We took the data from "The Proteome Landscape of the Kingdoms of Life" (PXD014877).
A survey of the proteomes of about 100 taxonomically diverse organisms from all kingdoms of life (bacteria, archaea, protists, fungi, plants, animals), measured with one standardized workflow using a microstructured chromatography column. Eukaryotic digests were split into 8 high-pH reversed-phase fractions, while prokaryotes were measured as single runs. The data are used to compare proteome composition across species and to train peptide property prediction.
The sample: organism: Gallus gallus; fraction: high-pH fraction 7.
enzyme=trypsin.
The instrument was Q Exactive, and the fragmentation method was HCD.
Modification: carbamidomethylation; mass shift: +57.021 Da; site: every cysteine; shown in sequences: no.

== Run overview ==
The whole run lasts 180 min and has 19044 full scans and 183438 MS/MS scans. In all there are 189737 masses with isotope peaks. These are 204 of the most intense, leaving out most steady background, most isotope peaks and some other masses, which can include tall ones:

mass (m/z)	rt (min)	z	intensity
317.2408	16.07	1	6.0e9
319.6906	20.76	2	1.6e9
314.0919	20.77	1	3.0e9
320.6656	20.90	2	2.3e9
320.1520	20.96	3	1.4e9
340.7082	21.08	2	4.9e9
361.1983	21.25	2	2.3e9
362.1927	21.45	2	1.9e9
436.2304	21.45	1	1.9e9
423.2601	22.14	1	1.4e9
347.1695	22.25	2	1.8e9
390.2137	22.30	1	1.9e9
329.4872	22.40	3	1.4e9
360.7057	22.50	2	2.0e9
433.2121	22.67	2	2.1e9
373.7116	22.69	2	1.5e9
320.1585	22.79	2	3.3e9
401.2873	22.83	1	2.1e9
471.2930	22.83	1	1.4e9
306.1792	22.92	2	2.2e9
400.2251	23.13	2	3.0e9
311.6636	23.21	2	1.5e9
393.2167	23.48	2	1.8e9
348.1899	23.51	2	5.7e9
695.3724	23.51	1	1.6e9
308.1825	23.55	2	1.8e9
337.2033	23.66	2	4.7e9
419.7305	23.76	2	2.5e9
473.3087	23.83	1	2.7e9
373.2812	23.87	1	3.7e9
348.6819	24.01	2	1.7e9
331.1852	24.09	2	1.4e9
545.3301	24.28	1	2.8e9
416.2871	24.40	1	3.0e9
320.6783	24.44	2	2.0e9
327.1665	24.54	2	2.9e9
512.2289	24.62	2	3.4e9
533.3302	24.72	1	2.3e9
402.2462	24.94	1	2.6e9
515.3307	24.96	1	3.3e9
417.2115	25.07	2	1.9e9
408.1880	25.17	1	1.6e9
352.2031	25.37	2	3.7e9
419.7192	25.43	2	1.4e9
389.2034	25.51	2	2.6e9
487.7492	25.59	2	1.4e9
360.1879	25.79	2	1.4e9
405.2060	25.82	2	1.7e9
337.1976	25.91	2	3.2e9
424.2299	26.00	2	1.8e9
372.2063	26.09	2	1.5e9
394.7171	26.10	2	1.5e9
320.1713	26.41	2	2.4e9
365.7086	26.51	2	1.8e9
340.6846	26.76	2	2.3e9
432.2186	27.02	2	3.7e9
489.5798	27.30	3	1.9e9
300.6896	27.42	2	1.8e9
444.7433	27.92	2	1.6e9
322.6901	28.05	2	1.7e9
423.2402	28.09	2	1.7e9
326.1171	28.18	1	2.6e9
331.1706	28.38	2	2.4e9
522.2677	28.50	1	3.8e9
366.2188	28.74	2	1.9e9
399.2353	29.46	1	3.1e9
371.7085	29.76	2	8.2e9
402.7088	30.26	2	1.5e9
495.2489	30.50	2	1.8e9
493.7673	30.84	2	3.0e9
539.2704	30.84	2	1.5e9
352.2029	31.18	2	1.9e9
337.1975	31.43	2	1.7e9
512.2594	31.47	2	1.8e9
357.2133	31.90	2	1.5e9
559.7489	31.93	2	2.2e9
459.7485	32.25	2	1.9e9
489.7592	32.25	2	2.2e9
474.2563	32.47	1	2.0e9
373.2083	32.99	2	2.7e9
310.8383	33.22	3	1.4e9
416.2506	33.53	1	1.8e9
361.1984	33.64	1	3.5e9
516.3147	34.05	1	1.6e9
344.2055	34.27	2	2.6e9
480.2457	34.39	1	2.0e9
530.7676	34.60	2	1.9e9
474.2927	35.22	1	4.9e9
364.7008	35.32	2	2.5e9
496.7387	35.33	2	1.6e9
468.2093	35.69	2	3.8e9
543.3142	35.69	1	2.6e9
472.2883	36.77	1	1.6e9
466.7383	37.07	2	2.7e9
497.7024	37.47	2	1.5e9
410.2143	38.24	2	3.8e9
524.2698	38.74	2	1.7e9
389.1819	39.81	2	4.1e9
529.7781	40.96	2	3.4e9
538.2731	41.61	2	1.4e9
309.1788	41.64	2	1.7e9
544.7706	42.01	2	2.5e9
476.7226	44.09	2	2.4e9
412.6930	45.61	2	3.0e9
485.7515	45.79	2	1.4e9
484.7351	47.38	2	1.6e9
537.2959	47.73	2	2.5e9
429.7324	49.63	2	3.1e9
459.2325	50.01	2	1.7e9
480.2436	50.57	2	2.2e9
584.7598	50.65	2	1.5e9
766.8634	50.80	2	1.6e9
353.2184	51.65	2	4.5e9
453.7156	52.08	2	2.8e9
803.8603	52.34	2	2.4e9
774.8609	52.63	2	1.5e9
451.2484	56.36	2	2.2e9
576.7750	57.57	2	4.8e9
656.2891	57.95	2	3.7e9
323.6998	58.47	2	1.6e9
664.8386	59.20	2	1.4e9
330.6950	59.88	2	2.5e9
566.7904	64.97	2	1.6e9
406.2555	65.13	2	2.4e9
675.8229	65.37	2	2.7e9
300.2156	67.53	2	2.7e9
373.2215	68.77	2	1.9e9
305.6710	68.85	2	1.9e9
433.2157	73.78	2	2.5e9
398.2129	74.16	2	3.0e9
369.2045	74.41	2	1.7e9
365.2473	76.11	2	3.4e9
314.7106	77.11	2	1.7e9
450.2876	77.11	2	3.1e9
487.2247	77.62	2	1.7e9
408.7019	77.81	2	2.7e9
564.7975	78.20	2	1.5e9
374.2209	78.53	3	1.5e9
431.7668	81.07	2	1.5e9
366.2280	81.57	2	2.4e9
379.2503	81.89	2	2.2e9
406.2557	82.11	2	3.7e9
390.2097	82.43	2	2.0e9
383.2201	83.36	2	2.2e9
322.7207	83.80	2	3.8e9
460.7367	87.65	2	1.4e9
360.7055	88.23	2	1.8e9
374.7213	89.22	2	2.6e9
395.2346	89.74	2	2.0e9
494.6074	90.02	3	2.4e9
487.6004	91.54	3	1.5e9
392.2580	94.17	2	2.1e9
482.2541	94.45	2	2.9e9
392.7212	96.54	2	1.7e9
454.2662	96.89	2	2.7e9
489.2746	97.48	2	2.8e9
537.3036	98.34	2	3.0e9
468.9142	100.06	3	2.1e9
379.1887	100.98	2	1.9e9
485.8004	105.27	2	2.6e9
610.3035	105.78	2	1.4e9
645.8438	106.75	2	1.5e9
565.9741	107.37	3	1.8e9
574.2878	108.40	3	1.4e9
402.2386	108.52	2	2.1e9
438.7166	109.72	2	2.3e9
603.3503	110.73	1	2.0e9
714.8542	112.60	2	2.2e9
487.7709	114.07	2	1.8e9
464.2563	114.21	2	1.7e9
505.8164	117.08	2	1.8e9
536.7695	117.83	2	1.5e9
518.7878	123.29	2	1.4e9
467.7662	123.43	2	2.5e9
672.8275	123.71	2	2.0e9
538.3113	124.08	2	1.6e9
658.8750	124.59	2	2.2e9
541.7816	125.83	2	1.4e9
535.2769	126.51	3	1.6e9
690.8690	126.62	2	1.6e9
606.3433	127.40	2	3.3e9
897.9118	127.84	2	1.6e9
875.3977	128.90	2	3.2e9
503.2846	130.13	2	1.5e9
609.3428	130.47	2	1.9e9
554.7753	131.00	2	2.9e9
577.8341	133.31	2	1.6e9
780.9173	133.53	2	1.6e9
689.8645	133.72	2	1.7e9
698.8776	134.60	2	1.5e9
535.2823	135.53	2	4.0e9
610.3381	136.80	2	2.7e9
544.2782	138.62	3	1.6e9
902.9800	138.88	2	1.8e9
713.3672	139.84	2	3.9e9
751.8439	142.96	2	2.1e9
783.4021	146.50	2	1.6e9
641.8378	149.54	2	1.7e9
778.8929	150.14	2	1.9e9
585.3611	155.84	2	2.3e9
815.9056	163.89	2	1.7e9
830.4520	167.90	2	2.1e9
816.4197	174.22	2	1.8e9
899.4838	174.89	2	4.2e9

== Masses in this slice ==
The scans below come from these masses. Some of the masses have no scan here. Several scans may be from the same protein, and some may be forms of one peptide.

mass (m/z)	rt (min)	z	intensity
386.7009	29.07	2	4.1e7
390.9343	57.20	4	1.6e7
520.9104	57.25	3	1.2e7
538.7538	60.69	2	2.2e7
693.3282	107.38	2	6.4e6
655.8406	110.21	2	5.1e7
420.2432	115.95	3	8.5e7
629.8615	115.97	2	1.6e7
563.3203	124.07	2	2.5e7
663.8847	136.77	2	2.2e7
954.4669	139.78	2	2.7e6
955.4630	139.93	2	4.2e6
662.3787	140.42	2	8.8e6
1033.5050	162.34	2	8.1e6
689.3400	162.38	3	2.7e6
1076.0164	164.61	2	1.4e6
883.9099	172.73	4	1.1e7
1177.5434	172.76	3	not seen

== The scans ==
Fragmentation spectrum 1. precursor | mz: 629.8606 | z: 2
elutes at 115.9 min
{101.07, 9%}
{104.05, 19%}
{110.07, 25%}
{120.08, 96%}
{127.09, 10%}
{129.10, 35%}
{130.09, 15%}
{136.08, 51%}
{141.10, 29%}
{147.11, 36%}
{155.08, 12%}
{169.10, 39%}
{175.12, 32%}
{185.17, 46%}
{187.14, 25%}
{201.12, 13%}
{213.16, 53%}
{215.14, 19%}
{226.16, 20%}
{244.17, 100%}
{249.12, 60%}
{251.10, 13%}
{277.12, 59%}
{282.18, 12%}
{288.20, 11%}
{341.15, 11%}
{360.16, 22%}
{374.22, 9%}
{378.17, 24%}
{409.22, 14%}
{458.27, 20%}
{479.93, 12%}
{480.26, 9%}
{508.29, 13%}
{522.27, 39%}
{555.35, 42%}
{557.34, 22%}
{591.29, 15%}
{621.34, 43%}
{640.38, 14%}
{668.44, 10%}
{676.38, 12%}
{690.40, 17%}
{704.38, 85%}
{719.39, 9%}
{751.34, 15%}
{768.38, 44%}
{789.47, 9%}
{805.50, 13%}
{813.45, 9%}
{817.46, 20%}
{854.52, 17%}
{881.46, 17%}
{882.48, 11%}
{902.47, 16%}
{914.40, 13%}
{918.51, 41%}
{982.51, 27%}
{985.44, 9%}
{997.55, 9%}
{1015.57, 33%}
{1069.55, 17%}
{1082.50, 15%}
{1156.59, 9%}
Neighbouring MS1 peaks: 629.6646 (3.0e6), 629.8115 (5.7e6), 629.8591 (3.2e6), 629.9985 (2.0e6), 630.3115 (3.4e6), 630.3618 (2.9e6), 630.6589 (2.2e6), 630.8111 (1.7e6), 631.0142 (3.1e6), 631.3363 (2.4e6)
What each peak is: 147.11 y1 | 244.17 y2 | 555.35 y5 | 668.44 y6 | 805.50 y7 | 155.08 b2 | 341.15 b4 | 591.29 b6 | 704.38 b7 | 902.47 b9 | 1015.57 b10 | 508.29 b10^2 | 129.10 y1-H2O | 130.09 y1-NH3 | 226.16 y2-H2O | 997.55 b10-H2O | 127.09 a2 | 676.38 a7 | 621.34 precursor-NH3^2 | 110.07 immonium H
Proposed peptides:
1) GPGELHIPTLPK [confident]
Protein: WIZ zinc finger (WIZ, A0A8V0XKD4)

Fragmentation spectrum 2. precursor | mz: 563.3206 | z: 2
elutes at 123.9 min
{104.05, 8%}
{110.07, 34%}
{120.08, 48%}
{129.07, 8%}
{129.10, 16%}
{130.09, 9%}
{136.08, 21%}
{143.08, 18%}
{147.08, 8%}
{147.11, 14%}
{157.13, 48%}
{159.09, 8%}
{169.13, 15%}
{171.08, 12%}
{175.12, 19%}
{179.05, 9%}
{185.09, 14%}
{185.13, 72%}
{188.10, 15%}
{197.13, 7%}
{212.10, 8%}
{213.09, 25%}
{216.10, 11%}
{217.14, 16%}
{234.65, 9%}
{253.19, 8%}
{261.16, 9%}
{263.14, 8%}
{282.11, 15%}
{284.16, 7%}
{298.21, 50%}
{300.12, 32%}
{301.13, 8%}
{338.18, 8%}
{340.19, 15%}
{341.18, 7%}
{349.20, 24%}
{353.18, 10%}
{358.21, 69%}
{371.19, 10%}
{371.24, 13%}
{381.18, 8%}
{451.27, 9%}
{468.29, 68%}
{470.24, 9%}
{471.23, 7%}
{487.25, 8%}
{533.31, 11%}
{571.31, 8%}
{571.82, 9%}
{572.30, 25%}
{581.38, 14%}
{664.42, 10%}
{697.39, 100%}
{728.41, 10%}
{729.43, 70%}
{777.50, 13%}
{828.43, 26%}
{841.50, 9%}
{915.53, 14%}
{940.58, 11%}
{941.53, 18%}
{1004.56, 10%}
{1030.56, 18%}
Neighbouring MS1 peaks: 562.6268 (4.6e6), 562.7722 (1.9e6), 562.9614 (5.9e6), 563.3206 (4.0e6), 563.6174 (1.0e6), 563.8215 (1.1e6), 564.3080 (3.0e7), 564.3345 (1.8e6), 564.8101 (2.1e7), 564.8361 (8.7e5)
What each peak is: 147.11 y1 | 261.16 y2 | 358.21 y3 | 487.25 y4 | 697.39 y6 | 349.20 y6^2 | 828.43 y7 | 185.13 b2 | 298.21 b3 | 129.10 y1-H2O | 130.09 y1-NH3 | 341.18 y3-NH3 | 340.19 y6-H2O^2 | 157.13 a2 | 471.23 MPLE internal | 104.05 immonium M
Proposed peptides:
1) ALLMPLEPNK [confident]
Protein: WIZ zinc finger (WIZ, A0A8V0XKD4)
Probably co-isolated: NTESIHYLM[Oxidation]LPPVR [z=3] - 175.12 y1 | 216.10 b2 | 371.24 y3 | 468.29 y4 | 581.38 y5 | 728.41 y6 | 841.50 y7 | 1004.56 y8

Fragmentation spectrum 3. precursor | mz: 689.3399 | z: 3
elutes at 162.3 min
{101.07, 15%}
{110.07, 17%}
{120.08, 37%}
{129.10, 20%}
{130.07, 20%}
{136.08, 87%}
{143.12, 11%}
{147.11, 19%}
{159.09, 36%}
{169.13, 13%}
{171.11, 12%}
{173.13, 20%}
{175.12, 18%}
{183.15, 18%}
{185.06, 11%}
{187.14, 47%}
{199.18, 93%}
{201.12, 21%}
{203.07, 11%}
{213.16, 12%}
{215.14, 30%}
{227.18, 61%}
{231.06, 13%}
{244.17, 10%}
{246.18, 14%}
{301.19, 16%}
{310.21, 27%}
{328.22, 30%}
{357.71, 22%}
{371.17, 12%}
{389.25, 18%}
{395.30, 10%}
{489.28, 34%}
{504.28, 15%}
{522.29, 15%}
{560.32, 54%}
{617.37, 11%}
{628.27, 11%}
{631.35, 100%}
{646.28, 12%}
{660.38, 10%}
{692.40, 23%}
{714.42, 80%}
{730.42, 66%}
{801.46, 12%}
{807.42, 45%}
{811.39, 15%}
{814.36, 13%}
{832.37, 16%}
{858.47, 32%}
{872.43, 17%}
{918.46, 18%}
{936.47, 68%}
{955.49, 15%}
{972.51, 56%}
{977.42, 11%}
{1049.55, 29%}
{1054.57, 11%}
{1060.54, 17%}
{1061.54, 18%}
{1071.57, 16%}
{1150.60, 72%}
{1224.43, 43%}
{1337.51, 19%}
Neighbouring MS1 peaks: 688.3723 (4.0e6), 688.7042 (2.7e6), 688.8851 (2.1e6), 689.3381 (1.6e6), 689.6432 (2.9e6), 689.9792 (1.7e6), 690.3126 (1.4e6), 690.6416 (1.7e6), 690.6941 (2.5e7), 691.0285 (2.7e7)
What each peak is: 175.12 y1 | 389.25 y3 | 504.28 y4 | 714.42 y6 | 357.71 y6^2 | 858.47 y8 | 972.51 y9 | 1071.57 y10 | 646.28 b6 | 832.37 b7 | 955.49 y9-NH3 | 814.36 b7-H2O | 977.42 b8-H2O | 101.07 a1 | 136.08 immonium Y | 159.09 immonium W
Proposed peptides:
1) QMGVTEWYVNGSPIDTLR [confident]
Protein: WIZ zinc finger (WIZ, A0A8V0XKD4)
Probably co-isolated: DDDSNFHMDFIVAASNLR [z=3] - 231.06 b2 | 560.32 y5 | 631.35 y6 | 730.42 y7 | 1224.43 b10 | 1337.51 b11

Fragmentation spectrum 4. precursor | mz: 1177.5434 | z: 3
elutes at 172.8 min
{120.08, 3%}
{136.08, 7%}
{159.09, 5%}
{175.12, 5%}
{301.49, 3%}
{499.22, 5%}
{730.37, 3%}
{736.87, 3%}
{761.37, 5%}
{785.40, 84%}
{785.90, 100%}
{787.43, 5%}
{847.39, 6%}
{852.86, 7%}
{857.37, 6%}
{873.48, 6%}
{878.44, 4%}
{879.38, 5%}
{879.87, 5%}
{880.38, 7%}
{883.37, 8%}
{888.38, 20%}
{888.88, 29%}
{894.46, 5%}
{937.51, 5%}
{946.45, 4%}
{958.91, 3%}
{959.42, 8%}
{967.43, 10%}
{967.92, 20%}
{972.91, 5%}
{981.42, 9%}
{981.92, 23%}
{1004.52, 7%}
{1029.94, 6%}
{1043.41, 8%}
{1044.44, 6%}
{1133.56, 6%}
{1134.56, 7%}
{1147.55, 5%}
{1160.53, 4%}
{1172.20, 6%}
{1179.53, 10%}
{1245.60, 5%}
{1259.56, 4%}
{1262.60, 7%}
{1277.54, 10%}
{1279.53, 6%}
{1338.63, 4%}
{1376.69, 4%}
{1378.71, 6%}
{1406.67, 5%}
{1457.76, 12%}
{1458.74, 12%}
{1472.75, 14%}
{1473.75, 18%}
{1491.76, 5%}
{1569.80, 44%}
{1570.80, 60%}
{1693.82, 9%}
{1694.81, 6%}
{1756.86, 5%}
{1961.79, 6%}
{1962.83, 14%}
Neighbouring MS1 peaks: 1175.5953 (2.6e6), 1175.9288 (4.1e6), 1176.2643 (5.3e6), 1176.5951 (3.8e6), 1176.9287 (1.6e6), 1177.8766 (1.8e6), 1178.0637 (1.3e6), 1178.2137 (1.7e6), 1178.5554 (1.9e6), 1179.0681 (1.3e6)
What each peak is: 175.12 y1 | 873.48 y8 | 1004.52 y9 | 1133.56 y10 | 1262.60 y11 | 1472.75 y13 | 736.87 y13^2 | 1569.80 y14 | 785.40 y14^2 | 878.44 y15^2 | 857.37 b8 | 1043.41 b10 | 1277.54 b12 | 852.86 b16^2 | 888.38 b17^2 | 981.42 b18^2 | 1029.94 b19^2 | 879.38 b17-H2O^2 | 879.87 b17-NH3^2 | 972.91 b18-NH3^2 | 159.09 immonium W | 785.90 y14^2 13C | 880.38 b17-NH3^2 13C | 888.88 b17^2 13C | 1134.56 y10 13C | 1473.75 y13 13C | 1570.80 y14 13C
Proposed peptides:
1) EMMTGGLHGEPHPSDQAWPPLEEMSPLNLSSR [fairly confident]
Protein: WIZ zinc finger (WIZ, A0A8V0XKD4)

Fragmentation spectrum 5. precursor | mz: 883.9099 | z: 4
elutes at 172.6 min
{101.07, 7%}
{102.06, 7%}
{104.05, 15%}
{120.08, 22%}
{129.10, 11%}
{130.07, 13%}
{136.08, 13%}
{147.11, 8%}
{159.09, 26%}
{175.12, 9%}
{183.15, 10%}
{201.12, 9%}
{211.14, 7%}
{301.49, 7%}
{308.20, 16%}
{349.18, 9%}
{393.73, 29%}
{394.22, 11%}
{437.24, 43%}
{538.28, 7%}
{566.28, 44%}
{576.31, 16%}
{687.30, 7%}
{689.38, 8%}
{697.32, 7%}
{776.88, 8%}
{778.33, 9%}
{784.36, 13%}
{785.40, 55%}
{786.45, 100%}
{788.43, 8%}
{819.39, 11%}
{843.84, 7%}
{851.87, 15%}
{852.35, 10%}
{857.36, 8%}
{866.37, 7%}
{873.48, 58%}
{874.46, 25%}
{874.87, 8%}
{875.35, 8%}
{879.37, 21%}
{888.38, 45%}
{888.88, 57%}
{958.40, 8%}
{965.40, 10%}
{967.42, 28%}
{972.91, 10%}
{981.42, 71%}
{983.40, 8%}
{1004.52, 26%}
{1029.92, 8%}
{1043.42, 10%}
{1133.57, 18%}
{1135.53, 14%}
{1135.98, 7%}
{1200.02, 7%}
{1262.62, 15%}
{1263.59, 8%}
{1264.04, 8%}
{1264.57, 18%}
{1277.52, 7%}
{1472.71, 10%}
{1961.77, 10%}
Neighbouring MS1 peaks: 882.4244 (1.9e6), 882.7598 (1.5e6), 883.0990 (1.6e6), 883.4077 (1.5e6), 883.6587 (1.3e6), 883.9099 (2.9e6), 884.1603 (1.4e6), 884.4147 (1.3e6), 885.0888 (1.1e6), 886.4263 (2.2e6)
What each peak is: 175.12 y1 | 349.18 y3 | 576.31 y5 | 689.38 y6 | 786.45 y7 | 393.73 y7^2 | 873.48 y8 | 437.24 y8^2 | 1004.52 y9 | 1133.57 y10 | 1262.62 y11 | 785.40 y14^2 | 857.36 b8 | 1043.42 b10 | 1277.52 b12 | 888.38 b17^2 | 981.42 b18^2 | 1264.04 b23^2 | 776.88 y14-NH3^2 | 843.84 b16-H2O^2 | 879.37 b17-H2O^2 | 972.91 b18-NH3^2 | 102.06 a1 | 183.15 PL-CO internal | 201.12 LS internal | 211.14 PL internal | 308.20 PPL internal | 566.28 PPLEE internal | 697.32 PPLEEM internal | 101.07 immonium Q | 104.05 immonium M | 159.09 immonium W | 888.88 b17^2 13C
Proposed peptides:
1) EMMTGGLHGEPHPSDQAWPPLEEMSPLNLSSR picked at isotope +2 [fairly confident]
Protein: WIZ zinc finger (WIZ, A0A8V0XKD4)

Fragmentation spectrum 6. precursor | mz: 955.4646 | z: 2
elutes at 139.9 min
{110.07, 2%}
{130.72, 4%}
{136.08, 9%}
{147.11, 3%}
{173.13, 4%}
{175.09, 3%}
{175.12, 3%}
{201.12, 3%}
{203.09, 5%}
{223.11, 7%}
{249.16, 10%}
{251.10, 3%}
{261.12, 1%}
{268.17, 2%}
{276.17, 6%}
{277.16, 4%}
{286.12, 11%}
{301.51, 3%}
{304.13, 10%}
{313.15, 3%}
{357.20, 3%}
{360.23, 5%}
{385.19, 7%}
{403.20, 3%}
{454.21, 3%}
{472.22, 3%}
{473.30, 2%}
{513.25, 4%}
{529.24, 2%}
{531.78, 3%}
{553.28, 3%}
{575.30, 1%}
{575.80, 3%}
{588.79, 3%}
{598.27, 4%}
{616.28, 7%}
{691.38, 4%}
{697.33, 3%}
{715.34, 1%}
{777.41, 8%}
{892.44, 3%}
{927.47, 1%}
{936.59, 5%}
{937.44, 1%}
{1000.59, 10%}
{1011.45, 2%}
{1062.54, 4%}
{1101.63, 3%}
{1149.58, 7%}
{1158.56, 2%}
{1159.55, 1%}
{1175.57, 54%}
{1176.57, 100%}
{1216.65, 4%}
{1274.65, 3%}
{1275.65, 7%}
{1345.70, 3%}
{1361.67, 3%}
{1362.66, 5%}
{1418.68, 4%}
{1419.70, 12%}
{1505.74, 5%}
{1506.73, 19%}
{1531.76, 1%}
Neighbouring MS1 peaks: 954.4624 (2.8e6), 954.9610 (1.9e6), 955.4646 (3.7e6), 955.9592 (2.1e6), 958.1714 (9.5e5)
What each peak is: 175.12 y1 | 276.17 y2 | 777.41 y7 | 892.44 y8 | 1175.57 y10 | 1274.65 y11 | 1361.67 y12 | 1418.68 y13 | 1505.74 y14 | 203.09 b2 | 304.13 b3 | 403.20 b4 | 1158.56 y10-NH3 | 286.12 b3-H2O | 385.19 b4-H2O | 472.22 b5-H2O | 529.24 b6-H2O | 616.28 b7-H2O | 715.34 b8-H2O | 175.09 a2 | 1176.57 y10 13C | 1275.65 y11 13C
Proposed peptides:
1) AMTVSGSVPWDTSALETR picked at isotope +2 [confident]
Protein: WIZ zinc finger (WIZ, A0A8V0XKD4)

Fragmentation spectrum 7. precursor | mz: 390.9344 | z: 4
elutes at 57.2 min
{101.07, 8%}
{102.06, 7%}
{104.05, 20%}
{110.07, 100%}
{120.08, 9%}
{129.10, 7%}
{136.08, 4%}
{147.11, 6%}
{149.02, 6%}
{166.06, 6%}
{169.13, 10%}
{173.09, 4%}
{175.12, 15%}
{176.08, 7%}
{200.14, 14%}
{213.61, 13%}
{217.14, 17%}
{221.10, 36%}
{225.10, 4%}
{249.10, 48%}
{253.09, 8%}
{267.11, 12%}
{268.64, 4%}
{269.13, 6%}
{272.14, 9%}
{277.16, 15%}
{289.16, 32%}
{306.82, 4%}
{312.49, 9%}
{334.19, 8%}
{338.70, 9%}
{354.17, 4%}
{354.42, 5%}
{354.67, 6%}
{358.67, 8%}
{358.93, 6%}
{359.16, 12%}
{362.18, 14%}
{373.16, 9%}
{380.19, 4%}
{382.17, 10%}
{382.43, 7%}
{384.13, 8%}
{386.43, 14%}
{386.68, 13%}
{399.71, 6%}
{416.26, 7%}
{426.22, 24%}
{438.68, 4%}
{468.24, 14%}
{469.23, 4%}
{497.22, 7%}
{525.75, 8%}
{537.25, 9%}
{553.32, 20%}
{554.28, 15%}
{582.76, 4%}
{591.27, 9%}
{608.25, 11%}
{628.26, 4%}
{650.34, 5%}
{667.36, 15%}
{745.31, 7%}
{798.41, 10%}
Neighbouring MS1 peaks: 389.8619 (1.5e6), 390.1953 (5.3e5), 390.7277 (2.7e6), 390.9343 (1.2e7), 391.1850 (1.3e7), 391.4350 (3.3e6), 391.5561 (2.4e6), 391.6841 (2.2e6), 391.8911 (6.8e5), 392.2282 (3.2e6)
What each peak is: 175.12 y1 | 289.16 y2 | 426.22 y3 | 213.61 y3^2 | 554.28 y4 | 667.36 y5 | 334.19 y5^2 | 798.41 y6 | 399.71 y6^2 | 468.24 y7^2 | 312.49 y7^3 | 525.75 y8^2 | 591.27 y9^2 | 358.67 y11^4 | 267.11 b2 | 380.19 b3 | 272.14 y2-NH3 | 537.25 y4-NH3 | 269.13 y4-NH3^2 | 650.34 y5-NH3 | 582.76 y9-NH3^2 | 249.10 b2-H2O | 362.18 b3-H2O | 608.25 b5-H2O | 745.31 b6-H2O | 373.16 b6-H2O^2 | 438.68 b7-H2O^2 | 102.06 a1 | 386.43 precursor-H2O^4 | 386.68 precursor-NH3^4 | 225.10 DH-CO internal | 253.09 DH internal | 384.13 MDH internal | 497.22 HLMD internal | 101.07 immonium Q | 104.05 immonium M | 110.07 immonium H | 358.93 y11^4 13C
Proposed peptides:
1) EHLMDHMLQHNR [confident]
Protein: WIZ zinc finger (WIZ, A0A8V0XKD4)

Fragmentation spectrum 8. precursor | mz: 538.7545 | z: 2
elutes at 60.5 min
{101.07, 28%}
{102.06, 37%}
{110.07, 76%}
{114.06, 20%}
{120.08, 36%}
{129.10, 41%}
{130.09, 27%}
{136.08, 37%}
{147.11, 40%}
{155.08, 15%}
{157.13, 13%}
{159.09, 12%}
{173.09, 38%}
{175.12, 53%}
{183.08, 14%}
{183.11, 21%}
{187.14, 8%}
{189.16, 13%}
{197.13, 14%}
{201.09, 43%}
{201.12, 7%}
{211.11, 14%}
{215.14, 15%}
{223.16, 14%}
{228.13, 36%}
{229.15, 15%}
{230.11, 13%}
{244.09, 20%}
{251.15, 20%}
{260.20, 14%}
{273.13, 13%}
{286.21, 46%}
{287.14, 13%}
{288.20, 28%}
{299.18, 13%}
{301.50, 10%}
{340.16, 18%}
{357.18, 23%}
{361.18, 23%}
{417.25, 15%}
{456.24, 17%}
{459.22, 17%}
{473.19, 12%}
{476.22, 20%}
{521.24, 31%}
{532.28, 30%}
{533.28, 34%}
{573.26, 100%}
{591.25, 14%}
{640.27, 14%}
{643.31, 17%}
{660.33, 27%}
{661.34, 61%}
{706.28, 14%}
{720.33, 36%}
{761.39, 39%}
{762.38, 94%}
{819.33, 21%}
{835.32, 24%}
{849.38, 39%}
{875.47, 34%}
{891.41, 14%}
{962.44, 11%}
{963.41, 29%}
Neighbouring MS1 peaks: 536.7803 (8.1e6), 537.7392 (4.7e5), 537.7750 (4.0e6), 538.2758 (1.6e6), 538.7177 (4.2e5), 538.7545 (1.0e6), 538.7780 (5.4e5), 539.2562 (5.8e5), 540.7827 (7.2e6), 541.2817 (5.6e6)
What each peak is: 175.12 y1 | 361.18 y3 | 573.26 y5 | 287.14 y5^2 | 720.33 y6 | 849.38 y7 | 963.41 y8 | 228.13 b2 | 357.18 b3 | 211.11 b2-NH3 | 102.06 immonium E | 120.08 immonium F
Proposed peptides:
1) LNEFPDEGR [fairly confident]
Protein: WIZ zinc finger (WIZ, A0A8V0XKD4)

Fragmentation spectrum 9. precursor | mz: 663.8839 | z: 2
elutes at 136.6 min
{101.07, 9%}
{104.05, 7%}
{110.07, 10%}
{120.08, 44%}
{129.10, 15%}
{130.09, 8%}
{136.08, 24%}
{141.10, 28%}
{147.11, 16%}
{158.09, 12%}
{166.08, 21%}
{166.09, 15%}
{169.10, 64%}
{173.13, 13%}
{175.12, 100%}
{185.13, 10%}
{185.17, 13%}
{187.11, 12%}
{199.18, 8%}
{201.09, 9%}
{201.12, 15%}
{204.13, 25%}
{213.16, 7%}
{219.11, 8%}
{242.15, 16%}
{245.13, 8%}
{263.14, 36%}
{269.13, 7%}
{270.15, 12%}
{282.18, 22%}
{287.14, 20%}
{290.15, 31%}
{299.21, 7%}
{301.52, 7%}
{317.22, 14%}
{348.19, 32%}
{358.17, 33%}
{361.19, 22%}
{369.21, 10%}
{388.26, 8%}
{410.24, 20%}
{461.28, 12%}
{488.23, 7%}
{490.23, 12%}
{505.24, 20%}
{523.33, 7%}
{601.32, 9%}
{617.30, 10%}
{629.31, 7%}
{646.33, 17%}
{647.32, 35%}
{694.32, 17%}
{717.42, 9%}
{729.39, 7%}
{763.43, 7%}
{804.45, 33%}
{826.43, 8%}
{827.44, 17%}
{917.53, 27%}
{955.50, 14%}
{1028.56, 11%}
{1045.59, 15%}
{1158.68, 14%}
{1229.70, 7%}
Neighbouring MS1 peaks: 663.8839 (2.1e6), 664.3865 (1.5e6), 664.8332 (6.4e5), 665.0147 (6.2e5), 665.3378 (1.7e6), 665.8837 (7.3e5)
What each peak is: 147.11 y1 | 204.13 y2 | 317.22 y3 | 388.26 y4 | 717.42 y7 | 804.45 y8 | 917.53 y9 | 1045.59 y10 | 1158.68 y11 | 169.10 b2 | 282.18 b3 | 410.24 b4 | 523.33 b5 | 826.43 b8 | 129.10 y1-H2O | 130.09 y1-NH3 | 187.11 y2-NH3 | 299.21 y3-H2O | 1028.56 y10-NH3 | 141.10 a2 | 242.15 AIG internal | 101.07 immonium Q
Proposed peptides:
1) PALQLSTDLAIGK [confident]
Protein: WIZ zinc finger (WIZ, A0A8V0XKD4)

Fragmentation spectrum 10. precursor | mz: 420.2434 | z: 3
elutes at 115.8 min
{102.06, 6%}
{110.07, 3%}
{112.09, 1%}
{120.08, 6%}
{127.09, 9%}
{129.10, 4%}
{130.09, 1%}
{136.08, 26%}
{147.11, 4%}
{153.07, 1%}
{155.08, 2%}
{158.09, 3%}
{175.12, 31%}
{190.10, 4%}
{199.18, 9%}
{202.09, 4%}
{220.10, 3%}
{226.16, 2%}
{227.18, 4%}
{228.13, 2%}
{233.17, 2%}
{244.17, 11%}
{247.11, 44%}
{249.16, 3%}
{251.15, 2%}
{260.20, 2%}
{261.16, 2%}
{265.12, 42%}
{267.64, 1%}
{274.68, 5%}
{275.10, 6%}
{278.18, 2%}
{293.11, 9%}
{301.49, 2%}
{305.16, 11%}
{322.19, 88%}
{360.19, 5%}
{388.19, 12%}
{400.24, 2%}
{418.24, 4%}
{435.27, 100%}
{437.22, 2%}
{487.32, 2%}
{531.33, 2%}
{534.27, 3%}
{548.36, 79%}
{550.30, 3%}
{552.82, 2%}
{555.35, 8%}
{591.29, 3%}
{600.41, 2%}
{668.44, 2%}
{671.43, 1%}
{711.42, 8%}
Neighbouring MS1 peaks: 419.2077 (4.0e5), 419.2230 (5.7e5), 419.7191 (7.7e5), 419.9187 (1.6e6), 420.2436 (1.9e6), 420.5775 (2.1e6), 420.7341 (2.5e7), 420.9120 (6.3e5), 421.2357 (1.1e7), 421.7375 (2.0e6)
Same neutral mass as scan 1, in a different charge state and at about the same time. The peaks in common include that scan's b2, b6, y1, y2, y5 and y6.
What each peak is: 147.11 y1 | 244.17 y2 | 555.35 y5 | 278.18 y5^2 | 668.44 y6 | 552.82 y10^2 | 155.08 b2 | 591.29 b6 | 129.10 y1-H2O | 130.09 y1-NH3 | 226.16 y2-H2O | 127.09 a2 | 102.06 immonium E | 110.07 immonium H
Proposed peptides:
1) GPGELHIPTLPK [leaning]
Protein: WIZ zinc finger (WIZ, A0A8V0XKD4), if the peptide is right

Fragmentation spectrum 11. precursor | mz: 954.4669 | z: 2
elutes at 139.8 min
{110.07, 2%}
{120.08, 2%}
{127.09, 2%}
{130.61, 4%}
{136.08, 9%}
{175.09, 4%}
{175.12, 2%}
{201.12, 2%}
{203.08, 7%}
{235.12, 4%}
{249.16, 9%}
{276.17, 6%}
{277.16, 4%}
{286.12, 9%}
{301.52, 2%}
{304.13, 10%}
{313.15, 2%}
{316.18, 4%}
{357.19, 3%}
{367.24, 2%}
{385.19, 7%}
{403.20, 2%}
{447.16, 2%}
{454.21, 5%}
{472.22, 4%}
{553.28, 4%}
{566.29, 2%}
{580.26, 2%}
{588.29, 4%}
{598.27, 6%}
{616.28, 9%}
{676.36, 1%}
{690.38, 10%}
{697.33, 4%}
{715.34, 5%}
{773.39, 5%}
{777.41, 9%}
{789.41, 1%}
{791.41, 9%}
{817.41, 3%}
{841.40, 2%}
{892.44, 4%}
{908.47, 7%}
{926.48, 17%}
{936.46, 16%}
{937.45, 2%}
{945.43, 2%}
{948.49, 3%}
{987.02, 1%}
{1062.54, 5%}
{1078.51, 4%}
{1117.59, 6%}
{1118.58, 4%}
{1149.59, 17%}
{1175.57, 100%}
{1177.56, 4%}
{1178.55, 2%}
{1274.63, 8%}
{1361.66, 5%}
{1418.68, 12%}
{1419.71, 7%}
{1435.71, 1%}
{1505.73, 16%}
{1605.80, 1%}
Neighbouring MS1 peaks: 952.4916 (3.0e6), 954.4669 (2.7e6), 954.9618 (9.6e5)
What each peak is: 175.12 y1 | 276.17 y2 | 676.36 y6 | 777.41 y7 | 892.44 y8 | 1078.51 y9 | 1175.57 y10 | 588.29 y10^2 | 1274.63 y11 | 1361.66 y12 | 1418.68 y13 | 1505.73 y14 | 203.08 b2 | 304.13 b3 | 403.20 b4 | 286.12 b3-H2O | 385.19 b4-H2O | 472.22 b5-H2O | 616.28 b7-H2O | 715.34 b8-H2O | 175.09 a2 | 201.12 TV internal
Proposed peptides:
1) AMTVSGSVPWDTSALETR [fairly confident]
Protein: WIZ zinc finger (WIZ, A0A8V0XKD4)

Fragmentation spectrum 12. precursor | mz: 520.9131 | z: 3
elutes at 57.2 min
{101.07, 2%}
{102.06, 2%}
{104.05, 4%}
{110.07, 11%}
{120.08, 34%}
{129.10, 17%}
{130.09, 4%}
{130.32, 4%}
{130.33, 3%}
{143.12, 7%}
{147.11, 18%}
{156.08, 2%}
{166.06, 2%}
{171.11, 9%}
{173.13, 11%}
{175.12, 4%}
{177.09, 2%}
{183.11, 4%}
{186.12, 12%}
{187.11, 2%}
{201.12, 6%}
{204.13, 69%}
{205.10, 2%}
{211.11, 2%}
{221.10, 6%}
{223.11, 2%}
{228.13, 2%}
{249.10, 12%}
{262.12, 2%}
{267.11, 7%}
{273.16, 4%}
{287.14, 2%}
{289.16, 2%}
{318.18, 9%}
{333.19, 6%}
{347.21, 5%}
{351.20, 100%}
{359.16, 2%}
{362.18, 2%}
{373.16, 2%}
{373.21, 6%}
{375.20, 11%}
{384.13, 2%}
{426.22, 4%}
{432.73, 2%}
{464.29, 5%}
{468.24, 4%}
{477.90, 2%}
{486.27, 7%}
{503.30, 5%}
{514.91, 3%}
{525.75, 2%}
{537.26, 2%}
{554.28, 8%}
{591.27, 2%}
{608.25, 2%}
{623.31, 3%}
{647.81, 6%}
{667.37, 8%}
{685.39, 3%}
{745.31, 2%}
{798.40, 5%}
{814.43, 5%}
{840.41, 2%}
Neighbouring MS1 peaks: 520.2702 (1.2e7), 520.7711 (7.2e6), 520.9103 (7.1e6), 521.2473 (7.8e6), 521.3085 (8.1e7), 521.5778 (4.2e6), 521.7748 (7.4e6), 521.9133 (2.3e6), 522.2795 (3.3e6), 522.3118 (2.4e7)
The same neutral mass as scan 7, in a different charge state and at about the same time. Shared peaks include scan 7's y2, y3, y4, y5, y6, y7^2, y8^2 and y9^2.
What each peak is: 175.12 y1 | 289.16 y2 | 426.22 y3 | 554.28 y4 | 667.37 y5 | 798.40 y6 | 468.24 y7^2 | 525.75 y8^2 | 591.27 y9^2 | 647.81 y10^2 | 477.90 y11^3 | 267.11 b2 | 537.26 y4-NH3 | 249.10 b2-H2O | 362.18 b3-H2O | 608.25 b5-H2O | 745.31 b6-H2O | 373.16 b6-H2O^2 | 102.06 a1 | 514.91 precursor-H2O^3 | 101.07 immonium Q | 104.05 immonium M | 110.07 immonium H
Proposed peptides:
1) EHLMDHMLQHNR [fairly confident]
Protein: WIZ zinc finger (WIZ, A0A8V0XKD4)

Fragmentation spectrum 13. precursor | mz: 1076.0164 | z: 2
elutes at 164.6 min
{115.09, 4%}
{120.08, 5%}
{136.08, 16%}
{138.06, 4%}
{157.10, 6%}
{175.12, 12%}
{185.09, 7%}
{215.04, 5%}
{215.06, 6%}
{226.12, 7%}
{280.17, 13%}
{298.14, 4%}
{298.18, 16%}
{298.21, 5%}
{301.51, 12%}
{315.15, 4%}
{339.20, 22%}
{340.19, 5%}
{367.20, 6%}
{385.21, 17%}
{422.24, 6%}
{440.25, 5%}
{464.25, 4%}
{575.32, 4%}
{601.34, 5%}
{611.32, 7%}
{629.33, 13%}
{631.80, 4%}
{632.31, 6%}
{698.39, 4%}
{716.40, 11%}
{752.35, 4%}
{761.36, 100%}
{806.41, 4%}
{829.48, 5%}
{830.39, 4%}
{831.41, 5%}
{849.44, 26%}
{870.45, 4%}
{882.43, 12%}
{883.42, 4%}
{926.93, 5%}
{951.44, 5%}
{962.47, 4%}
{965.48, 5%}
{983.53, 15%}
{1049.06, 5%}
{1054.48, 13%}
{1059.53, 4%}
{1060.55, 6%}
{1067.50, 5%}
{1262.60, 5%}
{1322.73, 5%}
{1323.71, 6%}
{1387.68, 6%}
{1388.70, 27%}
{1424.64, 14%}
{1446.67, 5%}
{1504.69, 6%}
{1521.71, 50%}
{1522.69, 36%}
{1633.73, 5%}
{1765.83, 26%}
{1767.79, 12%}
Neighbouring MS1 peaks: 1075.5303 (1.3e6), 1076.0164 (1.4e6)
What each peak is: 175.12 y1 | 882.43 y7 | 1054.48 y9 | 1424.64 y12 | 1521.71 y13 | 761.36 y13^2 | 1765.83 y15 | 883.42 y15^2 | 926.93 y16^2 | 185.09 b2 | 298.18 b3 | 385.21 b4 | 629.33 b6 | 1504.69 y13-NH3 | 752.35 y13-H2O^2 | 280.17 b3-H2O | 367.20 b4-H2O | 464.25 b5-H2O | 611.32 b6-H2O | 157.10 a2 | 601.34 a6 | 120.08 immonium F | 136.08 immonium Y
Proposed peptides:
1) SPLSPFPPSWGDESLQSYR picked at isotope +1 [fairly confident]
Protein: WIZ zinc finger (WIZ, A0A8V0XKD4)

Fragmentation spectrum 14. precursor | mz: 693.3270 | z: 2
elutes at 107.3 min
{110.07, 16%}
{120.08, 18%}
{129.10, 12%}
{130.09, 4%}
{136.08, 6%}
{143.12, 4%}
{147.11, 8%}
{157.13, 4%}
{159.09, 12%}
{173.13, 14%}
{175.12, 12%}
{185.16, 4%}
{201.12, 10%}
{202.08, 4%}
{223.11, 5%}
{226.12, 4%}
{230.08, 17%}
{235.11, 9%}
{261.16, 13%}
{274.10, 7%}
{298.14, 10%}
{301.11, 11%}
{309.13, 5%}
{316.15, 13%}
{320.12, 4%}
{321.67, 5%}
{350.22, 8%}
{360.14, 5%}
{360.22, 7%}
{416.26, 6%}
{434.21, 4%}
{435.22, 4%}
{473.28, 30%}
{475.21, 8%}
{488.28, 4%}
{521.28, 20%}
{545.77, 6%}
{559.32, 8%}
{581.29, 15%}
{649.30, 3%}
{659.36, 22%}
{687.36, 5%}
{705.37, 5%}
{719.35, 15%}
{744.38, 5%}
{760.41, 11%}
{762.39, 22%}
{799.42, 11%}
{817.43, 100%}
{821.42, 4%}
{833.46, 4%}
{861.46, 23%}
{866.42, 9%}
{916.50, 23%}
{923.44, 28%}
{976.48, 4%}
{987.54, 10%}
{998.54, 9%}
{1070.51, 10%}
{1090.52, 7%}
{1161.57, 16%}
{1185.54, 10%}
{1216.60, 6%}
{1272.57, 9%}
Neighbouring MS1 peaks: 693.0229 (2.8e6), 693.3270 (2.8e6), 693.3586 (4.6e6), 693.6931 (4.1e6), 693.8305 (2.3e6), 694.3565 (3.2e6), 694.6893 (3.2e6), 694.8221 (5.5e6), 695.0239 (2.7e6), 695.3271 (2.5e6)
What each peak is: 147.11 y1 | 261.16 y2 | 360.22 y3 | 488.28 y4 | 559.32 y5 | 719.35 y6 | 866.42 y7 | 923.44 y8 | 1070.51 y9 | 1185.54 y10 | 1272.57 y11 | 201.12 b2 | 316.15 b3 | 129.10 y1-H2O | 130.09 y1-NH3 | 298.14 b3-H2O | 649.30 b6-H2O | 173.13 a2 | 320.12 DFG internal | 360.14 CAQ internal | 120.08 immonium F
Proposed peptides:
1) LSDFGFCAQVNK [confident]
Protein: non-specific serine/threonine protein kinase (PAK4, A0A8V0Y955)
Probably co-isolated: VIHGNPSGVDNAVGTWGGALR [z=3] - 175.12 y1 | 350.22 b3 | 416.26 y4 | 473.28 y5 | 521.28 b5 | 659.36 y6 | 705.37 b7 | 760.41 y7 | 762.39 b8 | 817.43 y8 | 861.46 b9 | 916.50 y9 | 976.48 b10 | 987.54 y10 | 1090.52 b11 | 1161.57 b12 | 1216.60 y12

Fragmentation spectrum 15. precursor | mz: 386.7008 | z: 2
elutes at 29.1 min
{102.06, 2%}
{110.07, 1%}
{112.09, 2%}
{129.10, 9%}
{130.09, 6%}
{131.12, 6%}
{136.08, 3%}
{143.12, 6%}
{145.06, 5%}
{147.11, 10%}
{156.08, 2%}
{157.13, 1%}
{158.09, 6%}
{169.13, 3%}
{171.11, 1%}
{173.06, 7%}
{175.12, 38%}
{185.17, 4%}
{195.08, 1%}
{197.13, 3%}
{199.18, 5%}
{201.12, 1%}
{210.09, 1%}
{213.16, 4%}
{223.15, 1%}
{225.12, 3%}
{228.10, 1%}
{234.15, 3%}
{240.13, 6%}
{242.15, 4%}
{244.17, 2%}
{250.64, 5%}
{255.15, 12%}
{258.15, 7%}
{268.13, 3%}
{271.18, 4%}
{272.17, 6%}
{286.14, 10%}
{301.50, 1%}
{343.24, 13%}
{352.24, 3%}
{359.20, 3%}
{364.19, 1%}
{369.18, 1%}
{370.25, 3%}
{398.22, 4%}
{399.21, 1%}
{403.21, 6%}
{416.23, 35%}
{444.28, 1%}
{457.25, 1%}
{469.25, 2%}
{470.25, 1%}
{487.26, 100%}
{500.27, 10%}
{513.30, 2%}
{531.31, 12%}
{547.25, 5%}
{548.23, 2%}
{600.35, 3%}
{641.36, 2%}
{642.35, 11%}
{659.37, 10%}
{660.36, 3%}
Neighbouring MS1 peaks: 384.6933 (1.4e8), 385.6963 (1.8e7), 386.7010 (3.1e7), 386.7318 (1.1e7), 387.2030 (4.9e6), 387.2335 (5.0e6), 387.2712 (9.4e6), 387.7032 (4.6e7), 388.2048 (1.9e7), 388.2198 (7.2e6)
What each peak is: 175.12 y1 | 272.17 y2 | 359.20 y3 | 416.23 y4 | 487.26 y5 | 600.35 y6 | 173.06 b2 | 286.14 b3 | 158.09 y1-NH3 | 255.15 y2-NH3 | 398.22 y4-H2O | 469.25 y5-H2O | 268.13 b3-H2O | 145.06 a2 | 258.15 a3 | 143.12 GI-CO internal | 171.11 GI internal | 242.15 GIA internal | 112.09 immonium R-NH3
Proposed peptides:
1) DGIAGSPR [confident]
Protein: WIZ zinc finger (WIZ, A0A8V0XKD4)

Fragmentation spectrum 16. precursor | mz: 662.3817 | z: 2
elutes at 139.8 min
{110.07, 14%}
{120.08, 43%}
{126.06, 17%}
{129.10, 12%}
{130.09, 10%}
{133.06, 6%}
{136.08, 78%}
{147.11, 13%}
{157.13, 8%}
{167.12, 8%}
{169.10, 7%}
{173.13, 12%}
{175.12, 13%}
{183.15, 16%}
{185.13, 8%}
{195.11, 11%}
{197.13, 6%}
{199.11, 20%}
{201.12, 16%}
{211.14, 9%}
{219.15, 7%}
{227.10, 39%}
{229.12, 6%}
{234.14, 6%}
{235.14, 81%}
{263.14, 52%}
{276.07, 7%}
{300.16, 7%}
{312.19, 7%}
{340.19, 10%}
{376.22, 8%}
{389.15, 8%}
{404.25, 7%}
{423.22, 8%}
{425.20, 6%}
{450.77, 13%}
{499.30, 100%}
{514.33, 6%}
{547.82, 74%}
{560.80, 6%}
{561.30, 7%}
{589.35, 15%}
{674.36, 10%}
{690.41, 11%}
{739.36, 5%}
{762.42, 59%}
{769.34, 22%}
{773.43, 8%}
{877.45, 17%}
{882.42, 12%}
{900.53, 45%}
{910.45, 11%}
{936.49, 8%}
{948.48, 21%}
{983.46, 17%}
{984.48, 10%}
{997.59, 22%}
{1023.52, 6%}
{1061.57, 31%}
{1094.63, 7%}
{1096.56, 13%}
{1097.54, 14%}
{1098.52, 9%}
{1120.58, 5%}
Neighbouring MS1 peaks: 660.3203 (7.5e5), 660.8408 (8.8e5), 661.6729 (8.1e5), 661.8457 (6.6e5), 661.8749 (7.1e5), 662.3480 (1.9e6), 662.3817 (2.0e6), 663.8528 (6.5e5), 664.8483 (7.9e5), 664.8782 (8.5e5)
What each peak is: 175.12 y1 | 589.35 y5 | 690.41 y6 | 900.53 y8 | 450.77 y8^2 | 997.59 y9 | 499.30 y9^2 | 1094.63 y10 | 547.82 y10^2 | 229.12 b2 | 423.22 b4 | 201.12 a2 | 312.19 PLT internal | 120.08 immonium F
Proposed peptides:
1) EVPPPLTPAVFR picked at isotope +1 [confident]
Protein: WIZ zinc finger (WIZ, A0A8V0XKD4)

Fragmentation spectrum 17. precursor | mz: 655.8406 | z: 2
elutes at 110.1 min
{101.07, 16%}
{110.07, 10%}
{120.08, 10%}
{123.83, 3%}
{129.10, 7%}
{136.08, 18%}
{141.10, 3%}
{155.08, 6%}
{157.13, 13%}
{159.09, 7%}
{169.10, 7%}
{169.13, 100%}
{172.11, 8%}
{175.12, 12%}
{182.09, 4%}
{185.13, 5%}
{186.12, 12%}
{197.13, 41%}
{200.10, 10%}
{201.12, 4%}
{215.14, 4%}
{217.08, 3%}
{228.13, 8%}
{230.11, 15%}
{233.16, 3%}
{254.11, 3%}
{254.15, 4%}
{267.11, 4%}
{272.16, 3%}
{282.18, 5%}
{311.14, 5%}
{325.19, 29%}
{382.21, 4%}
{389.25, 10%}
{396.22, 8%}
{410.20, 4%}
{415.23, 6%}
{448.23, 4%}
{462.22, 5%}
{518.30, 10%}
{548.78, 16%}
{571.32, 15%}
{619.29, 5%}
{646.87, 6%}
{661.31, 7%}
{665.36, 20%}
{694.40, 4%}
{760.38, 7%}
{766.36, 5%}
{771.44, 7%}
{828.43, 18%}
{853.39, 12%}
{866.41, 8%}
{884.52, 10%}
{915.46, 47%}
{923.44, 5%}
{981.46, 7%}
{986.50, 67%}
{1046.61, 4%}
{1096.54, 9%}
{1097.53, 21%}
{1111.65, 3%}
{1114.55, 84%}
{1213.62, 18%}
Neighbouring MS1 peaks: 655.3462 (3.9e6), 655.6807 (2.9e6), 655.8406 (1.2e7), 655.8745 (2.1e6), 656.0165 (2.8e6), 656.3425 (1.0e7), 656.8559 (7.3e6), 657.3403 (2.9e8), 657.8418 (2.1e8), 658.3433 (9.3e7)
What each peak is: no ion series assigned
Proposed peptides: none found

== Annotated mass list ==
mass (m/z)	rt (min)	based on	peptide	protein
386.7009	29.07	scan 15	DGIAGSPR	WIZ
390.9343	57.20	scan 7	EHLMDHMLQHNR	WIZ
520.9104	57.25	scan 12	EHLMDHMLQHNR	WIZ
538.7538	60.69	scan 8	LNEFPDEGR	WIZ
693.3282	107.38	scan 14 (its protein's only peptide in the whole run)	LSDFGFCAQVNK	PAK4 (rests on one peptide)
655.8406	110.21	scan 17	unknown	-
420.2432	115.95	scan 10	GPGELHIPTLPK (uncertain)	WIZ, if the peptide is right
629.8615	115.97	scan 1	GPGELHIPTLPK	WIZ
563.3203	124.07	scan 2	ALLMPLEPNK	WIZ
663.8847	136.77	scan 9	PALQLSTDLAIGK	WIZ
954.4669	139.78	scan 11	AMTVSGSVPWDTSALETR	WIZ
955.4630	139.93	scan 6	AMTVSGSVPWDTSALETR picked at isotope +2	WIZ
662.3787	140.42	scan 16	EVPPPLTPAVFR picked at isotope +1	WIZ
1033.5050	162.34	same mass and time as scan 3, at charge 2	QMGVTEWYVNGSPIDTLR	WIZ
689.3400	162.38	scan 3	QMGVTEWYVNGSPIDTLR	WIZ
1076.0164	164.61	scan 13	SPLSPFPPSWGDESLQSYR picked at isotope +1	WIZ
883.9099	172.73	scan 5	EMMTGGLHGEPHPSDQAWPPLEEMSPLNLSSR picked at isotope +2	WIZ
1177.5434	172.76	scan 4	EMMTGGLHGEPHPSDQAWPPLEEMSPLNLSSR	WIZ

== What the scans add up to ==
- Scans 1, 2, 3, 4, 5, 6, 7, 8, 9, 11, 12, 13, 15 and 16: 11 peptides of WIZ zinc finger (WIZ, A0A8V0XKD4). These scans cover residues 78-87, 230-247, 383-394, 439-451, 521-532, 585-593, 1132-1150, 1286-1293, 1415-1432, 1471-1482 and 1531-1562 of its 1994 residues. Scan 10 may belong here too.